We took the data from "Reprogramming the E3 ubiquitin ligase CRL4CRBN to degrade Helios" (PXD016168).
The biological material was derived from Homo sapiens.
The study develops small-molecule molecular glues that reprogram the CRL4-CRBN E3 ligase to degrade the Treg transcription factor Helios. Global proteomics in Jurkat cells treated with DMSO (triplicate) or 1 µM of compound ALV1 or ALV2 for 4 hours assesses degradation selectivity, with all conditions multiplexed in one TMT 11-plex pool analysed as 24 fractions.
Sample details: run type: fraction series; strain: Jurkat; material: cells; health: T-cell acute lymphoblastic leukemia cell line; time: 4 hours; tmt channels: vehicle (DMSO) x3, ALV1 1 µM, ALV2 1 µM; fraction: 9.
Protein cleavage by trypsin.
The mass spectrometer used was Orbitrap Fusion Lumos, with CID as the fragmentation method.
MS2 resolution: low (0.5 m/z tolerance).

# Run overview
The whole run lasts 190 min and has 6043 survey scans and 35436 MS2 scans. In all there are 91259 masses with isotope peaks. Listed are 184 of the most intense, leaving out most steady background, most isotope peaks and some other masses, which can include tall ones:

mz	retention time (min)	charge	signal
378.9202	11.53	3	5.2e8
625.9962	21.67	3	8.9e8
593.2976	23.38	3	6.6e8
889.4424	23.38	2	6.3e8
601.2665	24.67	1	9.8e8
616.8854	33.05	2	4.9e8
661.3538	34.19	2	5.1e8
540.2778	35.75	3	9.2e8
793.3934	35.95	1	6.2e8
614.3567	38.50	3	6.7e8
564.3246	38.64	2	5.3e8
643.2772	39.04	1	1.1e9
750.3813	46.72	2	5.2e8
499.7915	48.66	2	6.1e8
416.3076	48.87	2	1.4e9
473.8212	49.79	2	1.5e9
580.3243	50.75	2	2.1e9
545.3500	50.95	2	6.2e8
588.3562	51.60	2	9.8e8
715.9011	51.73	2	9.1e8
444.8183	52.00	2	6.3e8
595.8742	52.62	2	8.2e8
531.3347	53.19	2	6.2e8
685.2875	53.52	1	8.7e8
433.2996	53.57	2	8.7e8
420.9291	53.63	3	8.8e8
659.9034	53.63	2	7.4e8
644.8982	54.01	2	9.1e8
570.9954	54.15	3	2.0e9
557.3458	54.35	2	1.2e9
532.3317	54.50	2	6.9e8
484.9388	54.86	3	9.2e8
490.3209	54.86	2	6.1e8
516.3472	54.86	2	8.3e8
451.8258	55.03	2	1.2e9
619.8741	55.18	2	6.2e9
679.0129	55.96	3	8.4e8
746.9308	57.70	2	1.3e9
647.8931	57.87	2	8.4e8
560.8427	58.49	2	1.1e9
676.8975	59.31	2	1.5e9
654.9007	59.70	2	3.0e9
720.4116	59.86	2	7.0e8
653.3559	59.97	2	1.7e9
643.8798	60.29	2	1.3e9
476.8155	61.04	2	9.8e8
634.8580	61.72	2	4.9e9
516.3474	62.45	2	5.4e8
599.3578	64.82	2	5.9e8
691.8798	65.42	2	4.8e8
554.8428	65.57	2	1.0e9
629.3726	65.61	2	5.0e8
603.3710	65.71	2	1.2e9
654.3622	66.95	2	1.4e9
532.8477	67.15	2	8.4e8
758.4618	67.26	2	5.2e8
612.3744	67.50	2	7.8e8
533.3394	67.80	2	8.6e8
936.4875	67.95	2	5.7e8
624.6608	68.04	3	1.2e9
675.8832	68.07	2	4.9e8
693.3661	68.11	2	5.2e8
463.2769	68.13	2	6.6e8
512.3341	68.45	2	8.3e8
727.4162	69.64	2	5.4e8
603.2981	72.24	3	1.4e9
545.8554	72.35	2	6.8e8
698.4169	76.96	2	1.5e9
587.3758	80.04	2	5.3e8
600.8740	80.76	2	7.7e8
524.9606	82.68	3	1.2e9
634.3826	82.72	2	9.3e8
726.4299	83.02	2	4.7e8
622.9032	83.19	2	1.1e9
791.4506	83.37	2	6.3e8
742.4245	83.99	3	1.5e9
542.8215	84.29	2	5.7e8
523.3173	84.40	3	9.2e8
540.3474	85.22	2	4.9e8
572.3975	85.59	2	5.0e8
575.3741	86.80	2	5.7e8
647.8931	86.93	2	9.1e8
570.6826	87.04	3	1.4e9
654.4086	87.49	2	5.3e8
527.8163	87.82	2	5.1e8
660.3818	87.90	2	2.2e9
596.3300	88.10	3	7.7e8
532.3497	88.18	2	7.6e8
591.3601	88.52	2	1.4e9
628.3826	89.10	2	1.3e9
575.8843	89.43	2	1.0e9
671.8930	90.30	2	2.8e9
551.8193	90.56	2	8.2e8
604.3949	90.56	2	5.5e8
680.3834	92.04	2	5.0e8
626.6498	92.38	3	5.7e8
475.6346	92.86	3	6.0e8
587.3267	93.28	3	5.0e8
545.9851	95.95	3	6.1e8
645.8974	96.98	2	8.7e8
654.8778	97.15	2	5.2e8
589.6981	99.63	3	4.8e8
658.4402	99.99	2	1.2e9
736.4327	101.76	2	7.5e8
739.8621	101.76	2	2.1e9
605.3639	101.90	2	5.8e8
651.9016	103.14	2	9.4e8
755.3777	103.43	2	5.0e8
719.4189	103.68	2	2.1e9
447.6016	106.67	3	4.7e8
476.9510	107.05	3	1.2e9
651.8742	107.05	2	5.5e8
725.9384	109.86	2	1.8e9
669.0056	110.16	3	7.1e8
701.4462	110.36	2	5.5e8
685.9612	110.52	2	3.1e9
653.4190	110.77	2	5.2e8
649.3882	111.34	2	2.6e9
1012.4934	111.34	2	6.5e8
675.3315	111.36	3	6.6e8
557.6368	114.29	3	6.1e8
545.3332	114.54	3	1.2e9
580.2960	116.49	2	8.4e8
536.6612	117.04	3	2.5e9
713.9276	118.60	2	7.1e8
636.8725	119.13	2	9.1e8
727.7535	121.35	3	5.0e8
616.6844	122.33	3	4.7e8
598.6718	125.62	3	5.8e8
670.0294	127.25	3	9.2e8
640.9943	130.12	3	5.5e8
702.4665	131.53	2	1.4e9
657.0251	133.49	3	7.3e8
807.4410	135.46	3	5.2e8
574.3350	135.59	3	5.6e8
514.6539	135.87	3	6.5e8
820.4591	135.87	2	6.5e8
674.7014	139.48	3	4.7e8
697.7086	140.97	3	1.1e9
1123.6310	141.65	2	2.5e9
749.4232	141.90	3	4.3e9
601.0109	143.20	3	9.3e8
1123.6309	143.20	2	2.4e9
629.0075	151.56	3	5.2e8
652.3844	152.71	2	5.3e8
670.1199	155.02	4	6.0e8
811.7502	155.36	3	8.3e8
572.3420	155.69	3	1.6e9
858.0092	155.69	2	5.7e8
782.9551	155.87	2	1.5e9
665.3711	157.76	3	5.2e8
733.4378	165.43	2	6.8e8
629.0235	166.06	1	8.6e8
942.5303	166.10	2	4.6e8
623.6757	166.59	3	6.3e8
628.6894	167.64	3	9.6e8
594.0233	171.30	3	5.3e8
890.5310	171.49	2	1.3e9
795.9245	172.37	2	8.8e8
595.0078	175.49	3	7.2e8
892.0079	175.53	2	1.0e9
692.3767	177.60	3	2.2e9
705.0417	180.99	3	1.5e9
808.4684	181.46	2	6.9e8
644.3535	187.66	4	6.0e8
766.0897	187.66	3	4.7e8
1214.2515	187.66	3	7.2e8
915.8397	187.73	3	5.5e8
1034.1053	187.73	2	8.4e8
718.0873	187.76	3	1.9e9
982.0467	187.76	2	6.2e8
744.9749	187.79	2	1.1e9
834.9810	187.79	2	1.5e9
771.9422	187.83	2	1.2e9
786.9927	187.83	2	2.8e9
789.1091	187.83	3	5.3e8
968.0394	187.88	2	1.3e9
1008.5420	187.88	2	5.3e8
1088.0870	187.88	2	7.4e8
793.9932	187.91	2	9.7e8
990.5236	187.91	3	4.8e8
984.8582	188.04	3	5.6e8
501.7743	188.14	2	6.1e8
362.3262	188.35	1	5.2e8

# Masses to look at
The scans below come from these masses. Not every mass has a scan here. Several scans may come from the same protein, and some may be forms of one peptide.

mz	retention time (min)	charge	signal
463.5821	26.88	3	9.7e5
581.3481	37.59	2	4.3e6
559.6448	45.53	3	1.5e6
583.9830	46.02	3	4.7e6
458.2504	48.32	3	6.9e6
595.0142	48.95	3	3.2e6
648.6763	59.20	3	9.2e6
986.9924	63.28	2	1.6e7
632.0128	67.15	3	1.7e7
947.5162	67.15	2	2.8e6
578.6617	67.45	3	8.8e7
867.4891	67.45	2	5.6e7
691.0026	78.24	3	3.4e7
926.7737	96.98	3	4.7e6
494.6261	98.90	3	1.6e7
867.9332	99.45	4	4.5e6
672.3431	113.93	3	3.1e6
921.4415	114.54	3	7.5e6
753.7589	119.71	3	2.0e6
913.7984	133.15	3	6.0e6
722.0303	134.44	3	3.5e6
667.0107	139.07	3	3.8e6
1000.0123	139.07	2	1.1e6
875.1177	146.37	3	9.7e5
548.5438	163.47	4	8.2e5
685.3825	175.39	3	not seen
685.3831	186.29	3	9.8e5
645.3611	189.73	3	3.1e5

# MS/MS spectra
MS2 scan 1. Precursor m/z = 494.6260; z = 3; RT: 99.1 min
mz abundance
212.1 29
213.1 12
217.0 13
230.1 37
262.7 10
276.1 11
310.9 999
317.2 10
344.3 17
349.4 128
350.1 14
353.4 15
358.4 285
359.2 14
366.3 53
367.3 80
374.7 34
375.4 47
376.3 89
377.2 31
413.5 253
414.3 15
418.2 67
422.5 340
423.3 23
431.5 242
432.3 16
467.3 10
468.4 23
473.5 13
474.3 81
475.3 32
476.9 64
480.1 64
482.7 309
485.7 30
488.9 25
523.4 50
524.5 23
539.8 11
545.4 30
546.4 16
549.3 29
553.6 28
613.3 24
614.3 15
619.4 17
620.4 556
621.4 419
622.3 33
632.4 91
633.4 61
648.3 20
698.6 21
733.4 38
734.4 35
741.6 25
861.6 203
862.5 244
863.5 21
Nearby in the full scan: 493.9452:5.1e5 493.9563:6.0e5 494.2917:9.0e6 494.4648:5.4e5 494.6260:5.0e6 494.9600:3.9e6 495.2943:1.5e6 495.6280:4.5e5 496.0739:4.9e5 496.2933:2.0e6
Hits: unknown

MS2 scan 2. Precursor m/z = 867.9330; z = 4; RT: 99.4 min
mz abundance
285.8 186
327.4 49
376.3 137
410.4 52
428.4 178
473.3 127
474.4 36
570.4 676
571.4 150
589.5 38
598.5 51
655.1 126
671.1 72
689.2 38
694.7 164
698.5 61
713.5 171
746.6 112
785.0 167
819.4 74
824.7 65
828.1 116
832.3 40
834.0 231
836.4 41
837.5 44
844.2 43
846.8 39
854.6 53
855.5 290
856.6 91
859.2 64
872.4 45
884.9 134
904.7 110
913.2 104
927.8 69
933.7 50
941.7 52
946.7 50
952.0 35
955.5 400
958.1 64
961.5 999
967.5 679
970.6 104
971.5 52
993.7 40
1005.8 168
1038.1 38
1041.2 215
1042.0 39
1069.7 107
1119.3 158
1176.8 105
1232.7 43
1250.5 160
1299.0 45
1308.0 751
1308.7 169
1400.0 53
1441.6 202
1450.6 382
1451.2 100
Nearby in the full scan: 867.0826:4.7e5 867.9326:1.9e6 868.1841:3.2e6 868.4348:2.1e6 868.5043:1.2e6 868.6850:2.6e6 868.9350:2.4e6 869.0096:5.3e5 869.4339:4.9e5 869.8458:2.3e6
Hits:
1. (+229.16)-GSHHPDYTALSSGDLGGQAGVDFDPSTPPK(+229.16) [99%]
Ions assigned:
y3++	285.8
y1	376.3
y6++	428.4
y2	473.3
y2 iso1	474.4
y3	570.4
y3 iso1	571.4
b9++	598.5
b10++	655.1
b11++	698.5
b20+++	713.5
b21+++	746.6
b22+++	785.0
b14++	828.1
b23+++	834.0
y6-H2O	837.5
y6	855.5
y6 iso1	856.6
b15++	884.9
b25+++	904.7
b16++	913.2
b17++	941.7
b27+++	967.5
y7	970.6
y7 iso1	971.5
b18++	1005.8
b19++	1041.2
b20++	1069.7
b21++	1119.3
b22++	1176.8
y9	1232.7
b23++	1250.5
b24++	1308.0
b10	1308.7
b27++	1450.6

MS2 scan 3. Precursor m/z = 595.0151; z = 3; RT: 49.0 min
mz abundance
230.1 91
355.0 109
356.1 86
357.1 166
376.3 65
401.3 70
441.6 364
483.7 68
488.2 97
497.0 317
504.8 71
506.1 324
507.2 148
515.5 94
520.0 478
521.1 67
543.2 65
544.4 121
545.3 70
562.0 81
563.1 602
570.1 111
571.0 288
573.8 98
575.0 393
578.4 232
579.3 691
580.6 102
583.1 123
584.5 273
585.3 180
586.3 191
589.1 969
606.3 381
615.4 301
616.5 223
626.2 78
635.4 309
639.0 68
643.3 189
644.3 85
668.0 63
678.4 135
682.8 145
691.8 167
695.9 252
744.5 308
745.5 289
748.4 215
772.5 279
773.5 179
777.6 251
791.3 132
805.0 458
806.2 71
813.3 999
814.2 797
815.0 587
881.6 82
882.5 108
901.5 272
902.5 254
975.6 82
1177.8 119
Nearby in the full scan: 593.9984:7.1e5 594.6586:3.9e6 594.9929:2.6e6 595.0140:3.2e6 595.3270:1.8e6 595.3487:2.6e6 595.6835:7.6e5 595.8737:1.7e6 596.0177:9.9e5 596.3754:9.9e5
Hits:
1. (+229.16)-YNVPNSAIYK(+229.16)R [99%]
Ions assigned:
y6++	483.7
b7++	488.2
a3	578.4
b3	606.3
b9++	626.2
y9++	639.0
y3-NH3	678.4
y10++	695.9
b10++	805.0
b7	975.6
y8	1177.8

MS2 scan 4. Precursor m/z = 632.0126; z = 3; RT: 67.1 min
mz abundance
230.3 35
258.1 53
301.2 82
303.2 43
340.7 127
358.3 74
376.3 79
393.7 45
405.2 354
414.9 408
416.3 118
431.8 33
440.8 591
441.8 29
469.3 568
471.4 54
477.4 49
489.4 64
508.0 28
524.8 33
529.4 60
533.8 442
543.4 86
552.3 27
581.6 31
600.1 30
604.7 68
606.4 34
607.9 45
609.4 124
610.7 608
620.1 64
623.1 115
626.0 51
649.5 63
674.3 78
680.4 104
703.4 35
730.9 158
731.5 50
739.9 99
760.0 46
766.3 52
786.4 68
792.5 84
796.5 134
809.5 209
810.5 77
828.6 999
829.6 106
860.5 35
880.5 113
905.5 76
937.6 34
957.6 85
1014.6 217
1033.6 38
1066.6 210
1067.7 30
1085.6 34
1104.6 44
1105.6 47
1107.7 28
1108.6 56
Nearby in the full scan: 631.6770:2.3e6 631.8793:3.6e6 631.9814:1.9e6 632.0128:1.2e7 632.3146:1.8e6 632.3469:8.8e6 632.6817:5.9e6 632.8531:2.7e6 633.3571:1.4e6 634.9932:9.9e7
Hits:
1. (+229.16)-APPGGAEAGEPTTLLQR [99%]
Ions assigned:
b1	301.2
y2	303.2
b6++	340.7
b7++	405.2
y7++	414.9
y3	416.3
b8-H2O++	431.8
b8++	440.8
b9++	469.3
b3-H2O	477.4
y9++	508.0
y4	529.4
b10++	533.8
y10++	543.4
b4	552.3
y11++	607.9
b5	609.4
b6	680.4
b14-H2O++	730.9
y6	731.5
b14++ or y15-H2O++	739.9
b15++	796.5
b7	809.5
y7	828.6
y7 iso1	829.6
b16++	860.5
b8	880.5
b9	937.6
y8	957.6
y9	1014.6
b10	1066.6
y10	1085.6

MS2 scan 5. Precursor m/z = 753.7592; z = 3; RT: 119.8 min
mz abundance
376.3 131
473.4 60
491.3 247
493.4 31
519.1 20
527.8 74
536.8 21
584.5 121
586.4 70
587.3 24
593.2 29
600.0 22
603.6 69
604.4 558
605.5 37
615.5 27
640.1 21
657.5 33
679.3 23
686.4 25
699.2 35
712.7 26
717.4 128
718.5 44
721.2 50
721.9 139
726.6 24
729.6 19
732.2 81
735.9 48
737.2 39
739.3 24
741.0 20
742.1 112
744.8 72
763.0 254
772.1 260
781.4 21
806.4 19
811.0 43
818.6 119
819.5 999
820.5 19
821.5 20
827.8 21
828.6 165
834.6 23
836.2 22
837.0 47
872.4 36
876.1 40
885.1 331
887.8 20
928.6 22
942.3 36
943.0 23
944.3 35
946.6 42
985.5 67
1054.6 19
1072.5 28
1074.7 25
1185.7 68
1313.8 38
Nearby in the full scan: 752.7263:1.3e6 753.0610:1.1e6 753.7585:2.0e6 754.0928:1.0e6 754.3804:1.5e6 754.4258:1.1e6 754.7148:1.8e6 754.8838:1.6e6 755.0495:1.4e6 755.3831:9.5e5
Hits:
1. (+229.16)-EQQEQLSLQQTIIDK(+229.16) [99%]
Ions assigned:
y1	376.3
y2-H2O	473.4
y2	491.3
b7++	536.8
b8-H2O++	584.5
y3-H2O	586.4
y3	604.4
y3 iso1	605.5
b3	615.5
b9++	657.5
y4	717.4
y4 iso1	718.5
b11-H2O++	763.0
b11++	772.1
y5	818.6
b12-H2O++	819.5
b12++	828.6
b5	872.4
b13++	885.1
y6-H2O	928.6
y6	946.6
b6	985.5
b7	1072.5
y7	1074.7
b8	1185.7
b9	1313.8

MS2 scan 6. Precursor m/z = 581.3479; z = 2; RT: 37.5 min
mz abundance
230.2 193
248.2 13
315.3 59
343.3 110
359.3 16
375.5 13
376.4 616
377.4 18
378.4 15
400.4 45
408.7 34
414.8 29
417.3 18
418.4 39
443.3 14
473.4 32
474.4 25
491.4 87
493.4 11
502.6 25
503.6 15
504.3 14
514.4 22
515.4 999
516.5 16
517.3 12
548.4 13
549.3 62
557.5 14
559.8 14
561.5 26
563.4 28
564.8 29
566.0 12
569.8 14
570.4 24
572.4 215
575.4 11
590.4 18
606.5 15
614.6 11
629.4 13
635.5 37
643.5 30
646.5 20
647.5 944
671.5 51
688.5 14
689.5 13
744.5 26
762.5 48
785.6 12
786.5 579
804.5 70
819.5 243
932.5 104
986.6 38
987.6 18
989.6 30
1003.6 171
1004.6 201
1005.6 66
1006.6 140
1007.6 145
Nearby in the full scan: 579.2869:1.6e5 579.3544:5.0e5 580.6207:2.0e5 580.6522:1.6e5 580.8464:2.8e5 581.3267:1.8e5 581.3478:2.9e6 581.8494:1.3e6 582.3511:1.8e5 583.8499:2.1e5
Hits:
1. (+229.16)-LGDGVDK(+229.16) [99%]
Ions assigned:
a1	315.3
b1	343.3
y1	376.4
y1 iso1	377.4
b2	400.4
y2-H2O	473.4
y2	491.4
b3	515.4
b3 iso1	516.5
a5	643.5
y4	647.5
b5	671.5
y5-H2O	744.5
y5	762.5
b6	786.5
y6	819.5

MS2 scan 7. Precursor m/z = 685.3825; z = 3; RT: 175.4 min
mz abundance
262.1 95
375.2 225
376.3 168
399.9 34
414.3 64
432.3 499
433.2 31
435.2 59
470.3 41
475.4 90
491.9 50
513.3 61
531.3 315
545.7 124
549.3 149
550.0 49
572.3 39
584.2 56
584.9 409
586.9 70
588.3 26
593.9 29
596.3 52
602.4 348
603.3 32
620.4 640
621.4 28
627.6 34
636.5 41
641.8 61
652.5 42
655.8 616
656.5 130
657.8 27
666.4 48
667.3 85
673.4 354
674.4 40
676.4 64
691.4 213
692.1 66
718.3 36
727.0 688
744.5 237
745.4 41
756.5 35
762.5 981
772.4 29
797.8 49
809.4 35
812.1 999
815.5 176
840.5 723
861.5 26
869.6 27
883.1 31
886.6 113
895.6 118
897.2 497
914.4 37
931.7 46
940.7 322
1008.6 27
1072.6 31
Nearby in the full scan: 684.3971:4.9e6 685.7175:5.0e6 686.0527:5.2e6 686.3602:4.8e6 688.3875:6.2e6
Hits:
1. (+229.16)-HAAAAFALDAAAAAAVGLSR [99%]
Ions assigned:
y2	262.1
y3	375.2
y4-H2O	414.3
y4	432.3
y4 iso1	433.2
b8++	491.9
y5	531.3
b9++	549.3
b10++	584.9
y6	602.4
y6 iso1	603.3
b11++	620.4
b12++	655.8
y7	673.4
y7 iso1	674.4
b13++	691.4
b14++	727.0
y8	744.5
y8 iso1	745.4
b15++	762.5
b16++	812.1
y9	815.5
b17++	840.5
b7	869.6
y10	886.6
b18++	897.2
b19++	940.7
y12	1072.6

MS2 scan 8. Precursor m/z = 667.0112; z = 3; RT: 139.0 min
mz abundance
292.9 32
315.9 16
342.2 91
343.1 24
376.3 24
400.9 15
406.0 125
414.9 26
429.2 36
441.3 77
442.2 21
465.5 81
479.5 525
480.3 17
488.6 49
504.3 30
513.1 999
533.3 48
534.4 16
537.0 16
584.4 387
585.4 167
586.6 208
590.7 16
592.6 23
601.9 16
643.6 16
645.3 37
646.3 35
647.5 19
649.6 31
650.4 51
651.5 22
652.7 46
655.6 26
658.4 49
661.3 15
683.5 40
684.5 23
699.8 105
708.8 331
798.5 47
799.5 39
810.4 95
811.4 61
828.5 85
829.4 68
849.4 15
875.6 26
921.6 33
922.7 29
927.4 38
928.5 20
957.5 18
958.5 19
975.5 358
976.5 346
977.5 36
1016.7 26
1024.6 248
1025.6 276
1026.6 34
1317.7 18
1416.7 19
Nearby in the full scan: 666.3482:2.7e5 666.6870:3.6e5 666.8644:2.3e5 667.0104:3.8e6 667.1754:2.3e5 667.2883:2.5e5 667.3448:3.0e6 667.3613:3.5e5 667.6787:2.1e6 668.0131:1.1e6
Hits:
1. (+229.16)-DMGPPTFPEDVPALQR [90%]
Ions assigned:
y5++	292.9
y6++	342.2
b6-H2O++	406.0
y9++	513.1
b3	533.3
b3 iso1	534.4
y5	584.4
y5 iso1	585.4
y10++	586.6
y6	683.5
y6 iso1	684.5
b11-H2O++ or b11-NH3++	699.8
b11++	708.8
y7	798.5
b6-H2O	810.4
b6-H2O iso1	811.4
b6	828.5
b7	975.5
y9	1024.6

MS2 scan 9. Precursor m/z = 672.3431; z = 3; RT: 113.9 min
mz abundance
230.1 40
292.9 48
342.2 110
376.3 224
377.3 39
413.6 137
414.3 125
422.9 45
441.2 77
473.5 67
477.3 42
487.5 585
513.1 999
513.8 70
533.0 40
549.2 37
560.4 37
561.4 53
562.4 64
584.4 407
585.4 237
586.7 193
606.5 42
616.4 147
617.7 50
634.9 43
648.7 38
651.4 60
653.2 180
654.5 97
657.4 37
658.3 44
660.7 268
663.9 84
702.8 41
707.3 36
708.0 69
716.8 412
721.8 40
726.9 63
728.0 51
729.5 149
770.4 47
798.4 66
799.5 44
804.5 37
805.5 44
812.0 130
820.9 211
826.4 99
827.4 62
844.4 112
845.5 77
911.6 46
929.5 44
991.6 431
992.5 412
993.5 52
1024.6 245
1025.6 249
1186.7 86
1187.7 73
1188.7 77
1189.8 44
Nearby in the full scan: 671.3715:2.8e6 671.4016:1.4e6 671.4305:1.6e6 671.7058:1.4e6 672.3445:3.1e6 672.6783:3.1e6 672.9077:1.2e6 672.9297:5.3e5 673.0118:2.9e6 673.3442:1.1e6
Compared with scan 8, this peptide measures about 16.00 Da heavier. The peaks in common include scan 8's y5, y5++, y7, y9, y9++ and y10++. Moved by the same mass, divided by the ion's charge: that scan's b3 to 549.2, b6 to 844.4, b7 to 991.6, b11++ to 716.8.
Hits:
1. (+229.16)-DM(+15.99)GPPTFPEDVPALQR [90%]
Ions assigned:
y5++	292.9
y4	487.5
y9++	513.1
b3	549.2
y5	584.4
y10++	586.7
b11++	716.8
y7	798.4
y7 iso1	799.5
b6-H2O	826.4
b6-H2O iso1	827.4
b6	844.4
b6 iso1	845.5
b7	991.6
y9	1024.6

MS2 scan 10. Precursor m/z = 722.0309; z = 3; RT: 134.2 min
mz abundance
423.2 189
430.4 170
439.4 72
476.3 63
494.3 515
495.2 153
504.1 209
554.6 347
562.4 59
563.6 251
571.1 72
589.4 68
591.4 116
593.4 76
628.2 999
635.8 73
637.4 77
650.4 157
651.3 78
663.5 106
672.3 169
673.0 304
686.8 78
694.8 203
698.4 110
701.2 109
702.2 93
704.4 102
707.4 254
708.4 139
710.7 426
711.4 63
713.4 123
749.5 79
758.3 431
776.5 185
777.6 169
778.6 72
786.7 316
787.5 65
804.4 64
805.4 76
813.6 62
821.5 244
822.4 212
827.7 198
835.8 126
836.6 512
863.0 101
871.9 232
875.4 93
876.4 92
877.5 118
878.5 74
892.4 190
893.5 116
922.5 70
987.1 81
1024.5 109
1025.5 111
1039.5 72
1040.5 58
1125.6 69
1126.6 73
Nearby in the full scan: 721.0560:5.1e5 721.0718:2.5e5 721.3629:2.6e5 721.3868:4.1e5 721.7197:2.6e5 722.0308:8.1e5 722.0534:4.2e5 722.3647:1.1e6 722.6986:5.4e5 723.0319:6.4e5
Hits:
1. (+229.16)-SSQMITFTFANGGVATM(+15.99)R [99%]
Ions assigned:
y3	423.2
y4-H2O	476.3
y4	494.3
y4 iso1	495.2
y5	593.4
y6	650.4
y6 iso1	651.3
b4 or b10-H2O++	663.5
b10++	672.3
y13++	694.8
y7	707.4
y7 iso1	708.4
b12++	758.3
b5	776.5
b13++	786.7
y8-NH3	804.4
y8	821.5
y9-NH3	875.4
b6	877.5
b6 iso1	878.5
y9	892.4
y9 iso1	893.5
b7	1024.5
y10	1039.5
y10 iso1	1040.5
b8	1125.6

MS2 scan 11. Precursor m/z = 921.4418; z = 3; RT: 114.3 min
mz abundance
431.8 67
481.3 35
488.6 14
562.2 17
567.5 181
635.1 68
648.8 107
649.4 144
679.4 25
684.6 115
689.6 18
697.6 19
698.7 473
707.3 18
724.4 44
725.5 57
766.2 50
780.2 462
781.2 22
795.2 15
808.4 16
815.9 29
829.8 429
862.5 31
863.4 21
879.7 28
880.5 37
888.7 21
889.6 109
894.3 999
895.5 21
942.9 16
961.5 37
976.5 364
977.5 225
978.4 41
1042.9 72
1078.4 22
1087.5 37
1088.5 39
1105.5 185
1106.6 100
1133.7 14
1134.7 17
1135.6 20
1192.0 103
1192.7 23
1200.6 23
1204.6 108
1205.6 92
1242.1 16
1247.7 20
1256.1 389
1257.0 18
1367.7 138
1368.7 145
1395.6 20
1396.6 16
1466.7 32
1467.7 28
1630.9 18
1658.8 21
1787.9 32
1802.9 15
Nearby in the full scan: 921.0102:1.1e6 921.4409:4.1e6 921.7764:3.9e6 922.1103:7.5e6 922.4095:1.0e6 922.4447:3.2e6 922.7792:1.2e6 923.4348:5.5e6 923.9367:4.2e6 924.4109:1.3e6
Hits:
1. (+229.16)-NSMYHVGDYVYVEPAEANLQPH [99%]
Ions assigned:
b5++	431.8
b6++	481.3
b8++	567.5
b9++	648.8
y6	679.4
y12++	684.6
b10++	698.7
b11++	780.2
y7	808.4
y14++	815.9
b12++	829.8
b13++	894.3
b6	961.5
y9	976.5
y9 iso1	977.5
y10-H2O	1087.5
y10-NH3	1088.5
y10	1105.5
y10 iso1	1106.6
b19++	1192.0
y11	1204.6
y11 iso1	1205.6
y12	1367.7
y12 iso1	1368.7
b10	1395.6
b10 iso1	1396.6
y13	1466.7
y13 iso1	1467.7

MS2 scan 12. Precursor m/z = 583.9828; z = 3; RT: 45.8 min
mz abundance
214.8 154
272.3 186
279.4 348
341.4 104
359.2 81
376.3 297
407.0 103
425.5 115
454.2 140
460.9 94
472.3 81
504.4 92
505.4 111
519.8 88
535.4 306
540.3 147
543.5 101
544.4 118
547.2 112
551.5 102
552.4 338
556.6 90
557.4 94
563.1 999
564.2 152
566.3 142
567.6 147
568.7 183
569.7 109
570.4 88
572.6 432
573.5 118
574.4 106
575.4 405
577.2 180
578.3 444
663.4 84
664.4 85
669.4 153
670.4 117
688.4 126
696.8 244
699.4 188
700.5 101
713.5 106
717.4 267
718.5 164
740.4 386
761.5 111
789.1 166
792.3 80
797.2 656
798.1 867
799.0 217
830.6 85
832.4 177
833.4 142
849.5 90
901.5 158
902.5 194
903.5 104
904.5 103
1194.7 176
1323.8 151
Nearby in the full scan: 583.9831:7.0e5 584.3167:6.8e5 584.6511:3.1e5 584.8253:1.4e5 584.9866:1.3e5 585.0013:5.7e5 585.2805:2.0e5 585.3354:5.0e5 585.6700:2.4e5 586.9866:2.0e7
Hits:
1. (+229.16)-ELASSLAYEERPR [99%]
Ions assigned:
y3++	214.8
y2	272.3
y4++	279.4
b1	359.2
y6++	425.5
b2-H2O	454.2
y7++	460.9
b2	472.3
y4-NH3	540.3
b3	543.5
y4	557.4
precursor-H2O+++	578.3
y5-NH3	669.4
y12++	696.8
b5-H2O	699.4
b5-H2O iso1	700.5
b5	717.4
b5 iso1	718.5
b11++	740.4
b6	830.6
y6	849.5
b7	901.5

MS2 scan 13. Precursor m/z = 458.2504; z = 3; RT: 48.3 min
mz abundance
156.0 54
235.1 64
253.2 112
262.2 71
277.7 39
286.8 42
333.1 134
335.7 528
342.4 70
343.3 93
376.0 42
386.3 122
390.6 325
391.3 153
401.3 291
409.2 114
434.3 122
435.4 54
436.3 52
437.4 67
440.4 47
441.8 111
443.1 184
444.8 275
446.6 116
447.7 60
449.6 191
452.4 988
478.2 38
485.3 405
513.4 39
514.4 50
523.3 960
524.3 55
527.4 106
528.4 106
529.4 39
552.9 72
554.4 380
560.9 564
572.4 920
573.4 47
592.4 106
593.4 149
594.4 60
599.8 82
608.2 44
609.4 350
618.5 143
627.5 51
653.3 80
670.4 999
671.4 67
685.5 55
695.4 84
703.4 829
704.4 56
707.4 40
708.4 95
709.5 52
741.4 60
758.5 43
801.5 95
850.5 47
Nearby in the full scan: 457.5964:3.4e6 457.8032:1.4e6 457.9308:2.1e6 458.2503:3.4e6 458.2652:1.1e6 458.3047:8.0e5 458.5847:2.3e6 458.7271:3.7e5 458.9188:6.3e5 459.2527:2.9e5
Hits:
1. (+229.16)-VGVSMFNRPH [99%]
Ions assigned:
y1	156.0
y2-H2O	235.1
y2	253.2
y5++	335.7
b2	386.3
y3-H2O	391.3
y6++	401.3
y3	409.2
y7++	444.8
precursor-H2O+++	452.4
b3	485.3
y4	523.3
y4 iso1	524.3
b4-H2O	554.4
b8++	560.9
b4	572.4
b4 iso1	573.4
b9++	609.4
y5-NH3	653.3
y5	670.4
y5 iso1	671.4
b5-H2O	685.5
b5	703.4
b5 iso1	704.4
y6	801.5
b6	850.5

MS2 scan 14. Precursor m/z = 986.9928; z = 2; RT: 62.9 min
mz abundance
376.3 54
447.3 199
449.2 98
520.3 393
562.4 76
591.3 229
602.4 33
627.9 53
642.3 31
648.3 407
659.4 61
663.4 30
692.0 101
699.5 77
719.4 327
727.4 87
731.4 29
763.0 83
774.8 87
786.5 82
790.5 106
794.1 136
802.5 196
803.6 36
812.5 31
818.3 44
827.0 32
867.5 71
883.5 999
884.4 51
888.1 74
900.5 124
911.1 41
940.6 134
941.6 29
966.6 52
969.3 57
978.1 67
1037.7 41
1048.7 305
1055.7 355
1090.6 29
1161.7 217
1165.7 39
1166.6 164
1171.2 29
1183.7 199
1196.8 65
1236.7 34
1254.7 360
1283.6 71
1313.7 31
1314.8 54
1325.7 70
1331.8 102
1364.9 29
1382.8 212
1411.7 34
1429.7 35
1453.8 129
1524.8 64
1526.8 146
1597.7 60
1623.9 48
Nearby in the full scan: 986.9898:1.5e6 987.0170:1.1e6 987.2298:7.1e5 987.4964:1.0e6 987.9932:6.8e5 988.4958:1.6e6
Hits:
1. (+42.01)-MFQAAGAAQATPSHDAK(+229.16) [99%]
Ions assigned:
y1	376.3
y2	447.3
b3	449.2
b4	520.3
y3	562.4
b5	591.3
y10++	627.9
b6	648.3
y11++	663.4
y12++	692.0
y4	699.5
b7	719.4
y13++	727.4
y14++	763.0
y5	786.5
b8	790.5
y15++	827.0
y6	883.5
y6 iso1	884.4
y16++ or b9-H2O	900.5
y7-H2O	966.6
precursor-H2O++	978.1
y8-H2O	1037.7
y8	1055.7
b11	1090.6
y9-H2O	1165.7
y9-NH3	1166.6
y9	1183.7
y10-H2O	1236.7
y10	1254.7
y11	1325.7
y12-H2O	1364.9
y12	1382.8
b14	1411.7
y13	1453.8
y14	1524.8
b15	1526.8
b16	1597.7

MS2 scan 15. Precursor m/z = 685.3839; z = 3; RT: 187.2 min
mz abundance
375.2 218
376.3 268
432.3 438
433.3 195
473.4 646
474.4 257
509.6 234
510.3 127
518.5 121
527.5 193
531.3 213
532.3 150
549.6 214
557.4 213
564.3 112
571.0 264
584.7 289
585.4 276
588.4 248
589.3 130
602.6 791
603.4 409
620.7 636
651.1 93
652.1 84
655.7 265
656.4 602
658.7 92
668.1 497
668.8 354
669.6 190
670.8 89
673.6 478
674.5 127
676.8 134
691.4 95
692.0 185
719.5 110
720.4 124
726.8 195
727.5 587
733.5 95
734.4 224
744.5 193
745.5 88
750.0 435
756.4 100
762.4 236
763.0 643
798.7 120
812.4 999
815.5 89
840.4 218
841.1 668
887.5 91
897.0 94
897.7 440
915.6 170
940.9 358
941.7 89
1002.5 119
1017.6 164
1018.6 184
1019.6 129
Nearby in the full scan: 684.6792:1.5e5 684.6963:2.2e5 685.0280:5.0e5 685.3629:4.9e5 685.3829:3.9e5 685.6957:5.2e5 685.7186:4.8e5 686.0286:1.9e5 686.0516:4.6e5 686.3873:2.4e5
The same precursor as scan 7, but 12 min later. Shared peaks include that scan's b19++, y3, y4, y5, y6, y7, y8 and y9.
Hits:
1. (+229.16)-HAAAAFALDAAAAAAVGLSR [99%]
Ions assigned:
y3	375.2
y4	432.3
b3	509.6
y5	531.3
b9++	549.6
y6	602.6
y6 iso1	603.4
b11++	620.7
y7	673.6
y7 iso1	674.5
y8	744.5
y8 iso1	745.5
b6	798.7
b16++	812.4
y9	815.5
b19++	940.9

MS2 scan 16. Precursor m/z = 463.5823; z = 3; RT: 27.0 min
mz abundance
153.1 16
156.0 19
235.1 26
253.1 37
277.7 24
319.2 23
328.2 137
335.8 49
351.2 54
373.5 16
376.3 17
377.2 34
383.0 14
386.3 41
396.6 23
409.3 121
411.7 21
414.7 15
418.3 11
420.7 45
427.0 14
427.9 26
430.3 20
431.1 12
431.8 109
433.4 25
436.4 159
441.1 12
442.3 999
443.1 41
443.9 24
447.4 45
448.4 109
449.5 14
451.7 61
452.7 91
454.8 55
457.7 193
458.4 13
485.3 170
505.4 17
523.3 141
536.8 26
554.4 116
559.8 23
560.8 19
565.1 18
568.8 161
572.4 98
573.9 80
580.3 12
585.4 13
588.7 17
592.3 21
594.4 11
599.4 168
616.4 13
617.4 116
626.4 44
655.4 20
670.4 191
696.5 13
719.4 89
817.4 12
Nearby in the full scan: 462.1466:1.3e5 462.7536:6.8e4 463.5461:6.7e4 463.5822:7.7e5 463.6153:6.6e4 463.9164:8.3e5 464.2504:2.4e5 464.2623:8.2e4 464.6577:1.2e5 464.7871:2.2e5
Relative to scan 13, this peptide measures about 16.00 Da heavier. Shared peaks include scan 13's b2, b3, b4, y2, y3, y4, y5 and y5++. Shifted by that mass, divided by the ion's charge: that scan's b5 to 719.4, b8++ to 568.8, b9++ to 617.4, y6 to 817.4, y7++ to 452.7.
Hits:
1. (+229.16)-VGVSM(+15.99)FNRPH [99%]
Ions assigned:
y2-H2O	235.1
y2	253.1
y5++	335.8
b5-H2O++	351.2
b2	386.3
y3	409.3
y7++	452.7
precursor-H2O+++	457.7
b3	485.3
y4	523.3
b4-H2O	554.4
b8-H2O++	559.8
b8++	568.8
b4	572.4
b9++	617.4
y5	670.4
b5	719.4
y6	817.4

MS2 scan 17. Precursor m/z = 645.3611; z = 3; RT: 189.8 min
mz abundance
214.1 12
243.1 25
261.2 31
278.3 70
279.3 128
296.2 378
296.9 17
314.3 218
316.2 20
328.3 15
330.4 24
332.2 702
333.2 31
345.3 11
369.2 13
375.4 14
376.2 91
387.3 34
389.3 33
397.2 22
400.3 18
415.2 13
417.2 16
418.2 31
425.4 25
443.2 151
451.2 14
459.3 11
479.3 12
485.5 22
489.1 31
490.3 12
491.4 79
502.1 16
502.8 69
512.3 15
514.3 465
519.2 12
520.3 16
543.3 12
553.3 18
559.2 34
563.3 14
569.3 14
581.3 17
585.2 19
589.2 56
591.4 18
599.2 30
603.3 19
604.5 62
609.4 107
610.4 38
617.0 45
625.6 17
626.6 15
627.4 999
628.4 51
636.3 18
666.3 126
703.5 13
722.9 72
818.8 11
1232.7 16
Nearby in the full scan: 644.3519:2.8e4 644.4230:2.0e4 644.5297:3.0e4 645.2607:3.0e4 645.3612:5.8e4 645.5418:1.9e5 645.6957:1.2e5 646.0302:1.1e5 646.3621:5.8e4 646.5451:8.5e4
Hits: no reliable match

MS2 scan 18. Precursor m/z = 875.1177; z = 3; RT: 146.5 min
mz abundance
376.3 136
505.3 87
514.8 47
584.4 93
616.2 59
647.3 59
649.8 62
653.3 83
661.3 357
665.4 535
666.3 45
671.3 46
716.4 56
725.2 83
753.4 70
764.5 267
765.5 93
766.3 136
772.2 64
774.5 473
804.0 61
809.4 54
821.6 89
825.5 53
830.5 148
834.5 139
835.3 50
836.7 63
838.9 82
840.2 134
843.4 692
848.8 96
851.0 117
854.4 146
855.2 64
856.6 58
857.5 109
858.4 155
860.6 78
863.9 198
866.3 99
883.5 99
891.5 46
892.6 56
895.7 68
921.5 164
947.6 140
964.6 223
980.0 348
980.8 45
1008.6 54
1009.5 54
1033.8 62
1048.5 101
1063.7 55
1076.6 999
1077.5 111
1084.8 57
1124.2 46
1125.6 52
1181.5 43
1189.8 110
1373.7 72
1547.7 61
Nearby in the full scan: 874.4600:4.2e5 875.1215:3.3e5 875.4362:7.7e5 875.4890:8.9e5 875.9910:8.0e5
Hits:
1. (+229.16)-MTAN(+0.98)SVLEPGNSEVSLVC(+57.02)EK(+229.16) [80%]
Ions assigned:
y1	376.3
y2	505.3
y3	665.4
y3 iso1	666.3
b12++	716.4
y4	764.5
y4 iso1	765.5
y12++	774.5
b14-H2O++	821.6
b6	834.5
y13++	838.9
y5-NH3	860.6
y14++	895.7
b16-H2O++	921.5
b7	947.6
y6	964.6
b17++	980.0
a8	1048.5
y7	1063.7
b8	1076.6
b8 iso1	1077.5
y12	1547.7

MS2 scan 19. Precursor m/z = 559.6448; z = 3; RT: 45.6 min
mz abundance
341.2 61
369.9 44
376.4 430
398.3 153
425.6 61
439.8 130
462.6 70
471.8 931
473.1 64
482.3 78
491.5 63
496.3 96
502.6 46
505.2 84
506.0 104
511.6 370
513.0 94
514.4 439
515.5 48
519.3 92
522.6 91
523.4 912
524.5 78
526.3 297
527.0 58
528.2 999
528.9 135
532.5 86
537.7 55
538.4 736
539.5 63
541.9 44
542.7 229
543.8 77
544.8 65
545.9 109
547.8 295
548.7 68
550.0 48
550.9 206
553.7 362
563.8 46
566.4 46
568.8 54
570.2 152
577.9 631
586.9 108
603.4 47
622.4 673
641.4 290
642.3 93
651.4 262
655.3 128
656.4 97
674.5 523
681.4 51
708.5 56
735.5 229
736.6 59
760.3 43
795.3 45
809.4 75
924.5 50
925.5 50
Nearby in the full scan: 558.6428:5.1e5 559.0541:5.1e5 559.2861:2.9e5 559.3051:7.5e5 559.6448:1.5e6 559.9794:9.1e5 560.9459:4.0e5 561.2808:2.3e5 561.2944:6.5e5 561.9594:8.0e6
Hits:
1. (+229.16)-AAGHDGGM(+15.99)IVFK(+229.16) [99%]
Ions assigned:
b6++	369.9
y1	376.4
b7++	398.3
b8++	471.8
b9-H2O++	519.3
y2	523.4
y2 iso1	524.5
b9++	528.2
precursor-H2O+++	553.7
b4	566.4
b10++	577.9
y3	622.4
b11++	651.4
b5	681.4
y4	735.5
y4 iso1	736.6
b8-H2O	924.5

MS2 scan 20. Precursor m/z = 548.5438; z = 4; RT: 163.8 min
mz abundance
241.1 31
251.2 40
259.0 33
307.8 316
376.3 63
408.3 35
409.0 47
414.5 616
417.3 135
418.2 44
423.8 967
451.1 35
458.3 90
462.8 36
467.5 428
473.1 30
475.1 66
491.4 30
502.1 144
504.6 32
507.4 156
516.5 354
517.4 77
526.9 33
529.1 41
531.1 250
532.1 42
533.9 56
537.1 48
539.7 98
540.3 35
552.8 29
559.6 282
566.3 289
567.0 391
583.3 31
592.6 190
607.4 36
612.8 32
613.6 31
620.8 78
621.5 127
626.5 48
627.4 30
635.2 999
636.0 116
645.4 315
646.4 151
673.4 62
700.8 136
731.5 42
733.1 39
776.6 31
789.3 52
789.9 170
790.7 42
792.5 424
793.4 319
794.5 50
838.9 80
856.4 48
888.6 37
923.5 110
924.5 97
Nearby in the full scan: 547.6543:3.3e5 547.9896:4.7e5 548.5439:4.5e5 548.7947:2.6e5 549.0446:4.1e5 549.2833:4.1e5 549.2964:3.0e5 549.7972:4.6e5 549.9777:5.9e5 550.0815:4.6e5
Hits:
1. (+229.16)-RLDLFQEHMFEVLER [99%]
Ions assigned:
b3++	307.8
y3	417.3
y3 iso1	418.2
b8+++	423.8
b9+++	467.5
b6++	502.1
y4 or b10+++	516.5
y8++	531.1
b7++	566.3
b12+++	592.6
b8++	635.2
y5	645.4
y5 iso1	646.4
b9++	700.8
y6	792.5
y7	923.5

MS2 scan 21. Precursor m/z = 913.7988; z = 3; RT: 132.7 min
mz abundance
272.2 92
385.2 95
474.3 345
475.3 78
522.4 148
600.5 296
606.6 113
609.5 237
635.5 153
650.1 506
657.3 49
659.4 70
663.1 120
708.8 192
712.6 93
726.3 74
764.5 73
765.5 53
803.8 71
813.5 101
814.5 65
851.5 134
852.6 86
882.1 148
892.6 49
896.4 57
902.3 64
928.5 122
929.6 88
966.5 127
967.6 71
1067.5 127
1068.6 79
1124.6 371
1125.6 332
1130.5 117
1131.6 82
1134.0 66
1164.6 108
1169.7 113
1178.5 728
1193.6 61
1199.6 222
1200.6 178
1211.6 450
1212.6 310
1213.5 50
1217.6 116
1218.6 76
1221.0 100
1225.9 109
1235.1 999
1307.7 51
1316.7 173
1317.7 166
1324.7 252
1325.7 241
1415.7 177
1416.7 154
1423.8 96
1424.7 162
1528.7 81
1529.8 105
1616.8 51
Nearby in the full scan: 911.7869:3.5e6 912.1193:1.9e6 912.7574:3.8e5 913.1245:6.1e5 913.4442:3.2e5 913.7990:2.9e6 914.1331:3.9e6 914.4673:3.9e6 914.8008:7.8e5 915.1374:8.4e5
Hits:
1. (+229.16)-PFPNQDSDSVVLSGTDSELHIPR [99%]
Ions assigned:
y2	272.2
y3	385.2
b2	474.3
b2 iso1	475.3
y4	522.4
y11++	606.6
b9++	609.5
y5	635.5
y12++	663.1
b11++	708.8
y13++	712.6
y6	764.5
b5	813.5
b5 iso1	814.5
y7	851.5
y7 iso1	852.6
b6	928.5
b6 iso1	929.6
y8	966.5
y8 iso1	967.6
y9	1067.5
y9 iso1	1068.6
y10	1124.6
y10 iso1	1125.6
b8	1130.5
b8 iso1	1131.6
y21++	1134.0
b20++	1178.5
y11-H2O	1193.6
b9-H2O	1199.6
y11	1211.6
y11 iso1	1212.6
b9	1217.6
b9 iso1	1218.6
b21++	1235.1
y12-NH3	1307.7
b10	1316.7
b10 iso1	1317.7
y12	1324.7
y12 iso1	1325.7
b11	1415.7
b11 iso1	1416.7
y13	1423.8
b12	1528.7

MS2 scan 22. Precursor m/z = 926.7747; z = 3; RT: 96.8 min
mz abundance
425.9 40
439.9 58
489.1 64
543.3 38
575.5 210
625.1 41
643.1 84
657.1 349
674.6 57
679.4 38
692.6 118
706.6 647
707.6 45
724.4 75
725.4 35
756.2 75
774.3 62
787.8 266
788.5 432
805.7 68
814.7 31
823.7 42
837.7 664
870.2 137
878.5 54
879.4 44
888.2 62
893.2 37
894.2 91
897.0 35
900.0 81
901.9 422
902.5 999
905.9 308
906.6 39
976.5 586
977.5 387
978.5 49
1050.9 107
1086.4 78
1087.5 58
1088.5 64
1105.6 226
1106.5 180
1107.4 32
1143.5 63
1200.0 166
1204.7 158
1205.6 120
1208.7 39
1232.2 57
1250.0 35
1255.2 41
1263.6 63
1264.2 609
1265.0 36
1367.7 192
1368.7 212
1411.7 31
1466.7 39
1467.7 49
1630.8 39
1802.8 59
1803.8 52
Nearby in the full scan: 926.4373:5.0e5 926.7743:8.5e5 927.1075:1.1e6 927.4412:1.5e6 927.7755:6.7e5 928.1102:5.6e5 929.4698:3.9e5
Compared with scan 11, the neutral mass is about 16.00 Da heavier. The peaks in common include scan 11's y6, y9, y10, y11, y12 and y13. Shifted by that mass, divided by the ion's charge: scan 11's b5++ to 439.9, b8++ to 575.5, b9++ to 657.1, b10 to 1411.7, b10++ to 706.6.
Hits:
1. (+229.16)-NSM(+15.99)YHVGDYVYVEPAEANLQPH [98%]
Ions assigned:
b5++	439.9
b8++	575.5
b9++	657.1
y6	679.4
b10++	706.6
b4-NH3	724.4
b4-NH3 iso1	725.4
b11++	787.8
b12++	837.7
b5	878.5
b13++ or y16++	901.9
y9	976.5
b16++	1050.9
y10-NH3	1088.5
y10	1105.6
y10 iso1	1106.5
b19++	1200.0
y11	1204.7
y11 iso1	1205.6
b20++	1263.6
y12	1367.7
b10	1411.7
y13	1466.7
b13	1802.8
b13 iso1	1803.8

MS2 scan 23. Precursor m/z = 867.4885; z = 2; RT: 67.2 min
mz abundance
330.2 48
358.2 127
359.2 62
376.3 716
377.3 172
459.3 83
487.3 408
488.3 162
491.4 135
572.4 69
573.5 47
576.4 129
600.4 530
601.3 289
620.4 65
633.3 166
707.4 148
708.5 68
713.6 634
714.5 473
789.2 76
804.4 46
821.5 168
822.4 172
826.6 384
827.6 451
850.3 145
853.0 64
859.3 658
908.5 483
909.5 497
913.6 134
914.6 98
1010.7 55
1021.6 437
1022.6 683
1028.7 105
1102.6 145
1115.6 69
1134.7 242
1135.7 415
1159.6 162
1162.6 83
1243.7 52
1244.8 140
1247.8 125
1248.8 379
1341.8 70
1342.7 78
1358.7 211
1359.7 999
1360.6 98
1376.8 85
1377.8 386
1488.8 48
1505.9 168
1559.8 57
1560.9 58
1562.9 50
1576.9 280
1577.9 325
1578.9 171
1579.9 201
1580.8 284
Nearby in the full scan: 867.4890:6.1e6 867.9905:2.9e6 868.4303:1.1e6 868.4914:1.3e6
Hits:
1. (+229.16)-QELILSNSEDK(+229.16) [99%]
Ions assigned:
a1	330.2
b1	358.2
y1	376.3
y1 iso1	377.3
a2	459.3
b2	487.3
b2 iso1	488.3
y2	491.4
a3	572.4
b3	600.4
y3	620.4
y4	707.4
y4 iso1	708.5
b4	713.6
y5-NH3	804.4
y5	821.5
b5	826.6
precursor-NH3++	859.3
y6	908.5
b6	913.6
b6 iso1	914.6
b7-NH3	1010.7
y7	1021.6
y8	1134.7
b9	1243.7
y9	1247.8
b10-NH3	1341.8
b10	1358.7
y10-NH3	1359.7
y10-NH3 iso1	1360.6
y10	1376.8

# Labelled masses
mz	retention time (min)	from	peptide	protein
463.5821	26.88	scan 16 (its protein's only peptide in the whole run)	(+229.16)-VGVSM(+15.99)FNRPH	TMEM14C (rests on one peptide)
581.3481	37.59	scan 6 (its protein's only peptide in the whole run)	(+229.16)-LGDGVDK(+229.16)	COA7 (rests on one peptide)
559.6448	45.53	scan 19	(+229.16)-AAGHDGGM(+15.99)IVFK(+229.16)	COPA
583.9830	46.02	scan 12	(+229.16)-ELASSLAYEERPR	LZTS1
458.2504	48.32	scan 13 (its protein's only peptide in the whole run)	(+229.16)-VGVSMFNRPH	TMEM14C (rests on one peptide)
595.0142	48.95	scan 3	(+229.16)-YNVPNSAIYK(+229.16)R	PBRM1
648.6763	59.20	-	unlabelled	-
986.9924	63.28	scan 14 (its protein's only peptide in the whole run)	(+42.01)-MFQAAGAAQATPSHDAK(+229.16)	LIMD2 (rests on one peptide)
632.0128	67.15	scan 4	(+229.16)-APPGGAEAGEPTTLLQR	RFX5
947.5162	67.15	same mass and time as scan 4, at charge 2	(+229.16)-APPGGAEAGEPTTLLQR	RFX5
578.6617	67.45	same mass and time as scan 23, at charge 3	(+229.16)-QELILSNSEDK(+229.16)	COPA
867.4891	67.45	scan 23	(+229.16)-QELILSNSEDK(+229.16)	COPA
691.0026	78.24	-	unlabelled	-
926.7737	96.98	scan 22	(+229.16)-NSM(+15.99)YHVGDYVYVEPAEANLQPH	PBRM1
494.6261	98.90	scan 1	unlabelled	-
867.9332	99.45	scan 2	(+229.16)-GSHHPDYTALSSGDLGGQAGVDFDPSTPPK(+229.16)	LZTS1
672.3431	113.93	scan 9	(+229.16)-DM(+15.99)GPPTFPEDVPALQR	LZTS1
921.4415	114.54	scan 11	(+229.16)-NSMYHVGDYVYVEPAEANLQPH	PBRM1
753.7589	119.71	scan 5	(+229.16)-EQQEQLSLQQTIIDK(+229.16)	TANK
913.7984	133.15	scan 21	(+229.16)-PFPNQDSDSVVLSGTDSELHIPR	TANK
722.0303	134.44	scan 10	(+229.16)-SSQMITFTFANGGVATM(+15.99)R	PGM2
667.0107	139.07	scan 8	(+229.16)-DMGPPTFPEDVPALQR	LZTS1
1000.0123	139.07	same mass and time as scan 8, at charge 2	(+229.16)-DMGPPTFPEDVPALQR	LZTS1
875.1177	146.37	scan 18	(+229.16)-MTAN(+0.98)SVLEPGNSEVSLVC(+57.02)EK(+229.16) (uncertain)	RO60, if the peptide is right
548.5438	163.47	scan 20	(+229.16)-RLDLFQEHMFEVLER	PBRM1
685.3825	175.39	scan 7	(+229.16)-HAAAAFALDAAAAAAVGLSR	RBM15B
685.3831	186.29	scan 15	(+229.16)-HAAAAFALDAAAAAAVGLSR	RBM15B
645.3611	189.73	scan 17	unlabelled	-

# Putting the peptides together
- Scans 2, 8, 9 and 12: 3 peptides of Leucine zipper putative tumor suppressor 1 (LZTS1, Q9Y250). These scans cover residues 76-105, 288-300 and 487-502 of its 596 residues.
- Scans 3, 11, 20 and 22: 3 peptides of Protein polybromo-1 (PBRM1, Q86U86). These scans cover residues 462-472, 836-850 and 955-976 of its 1689 residues.
- Scans 5 and 21: 2 peptides of TRAF family member-associated NF-kappa-B activator (TANK, Q92844). These scans cover residues 43-57 and 372-394 of its 425 residues.
- Scans 19 and 23: 2 peptides of Coatomer subunit alpha (COPA, P53621). These scans cover residues 261-271 and 307-318 of its 1224 residues.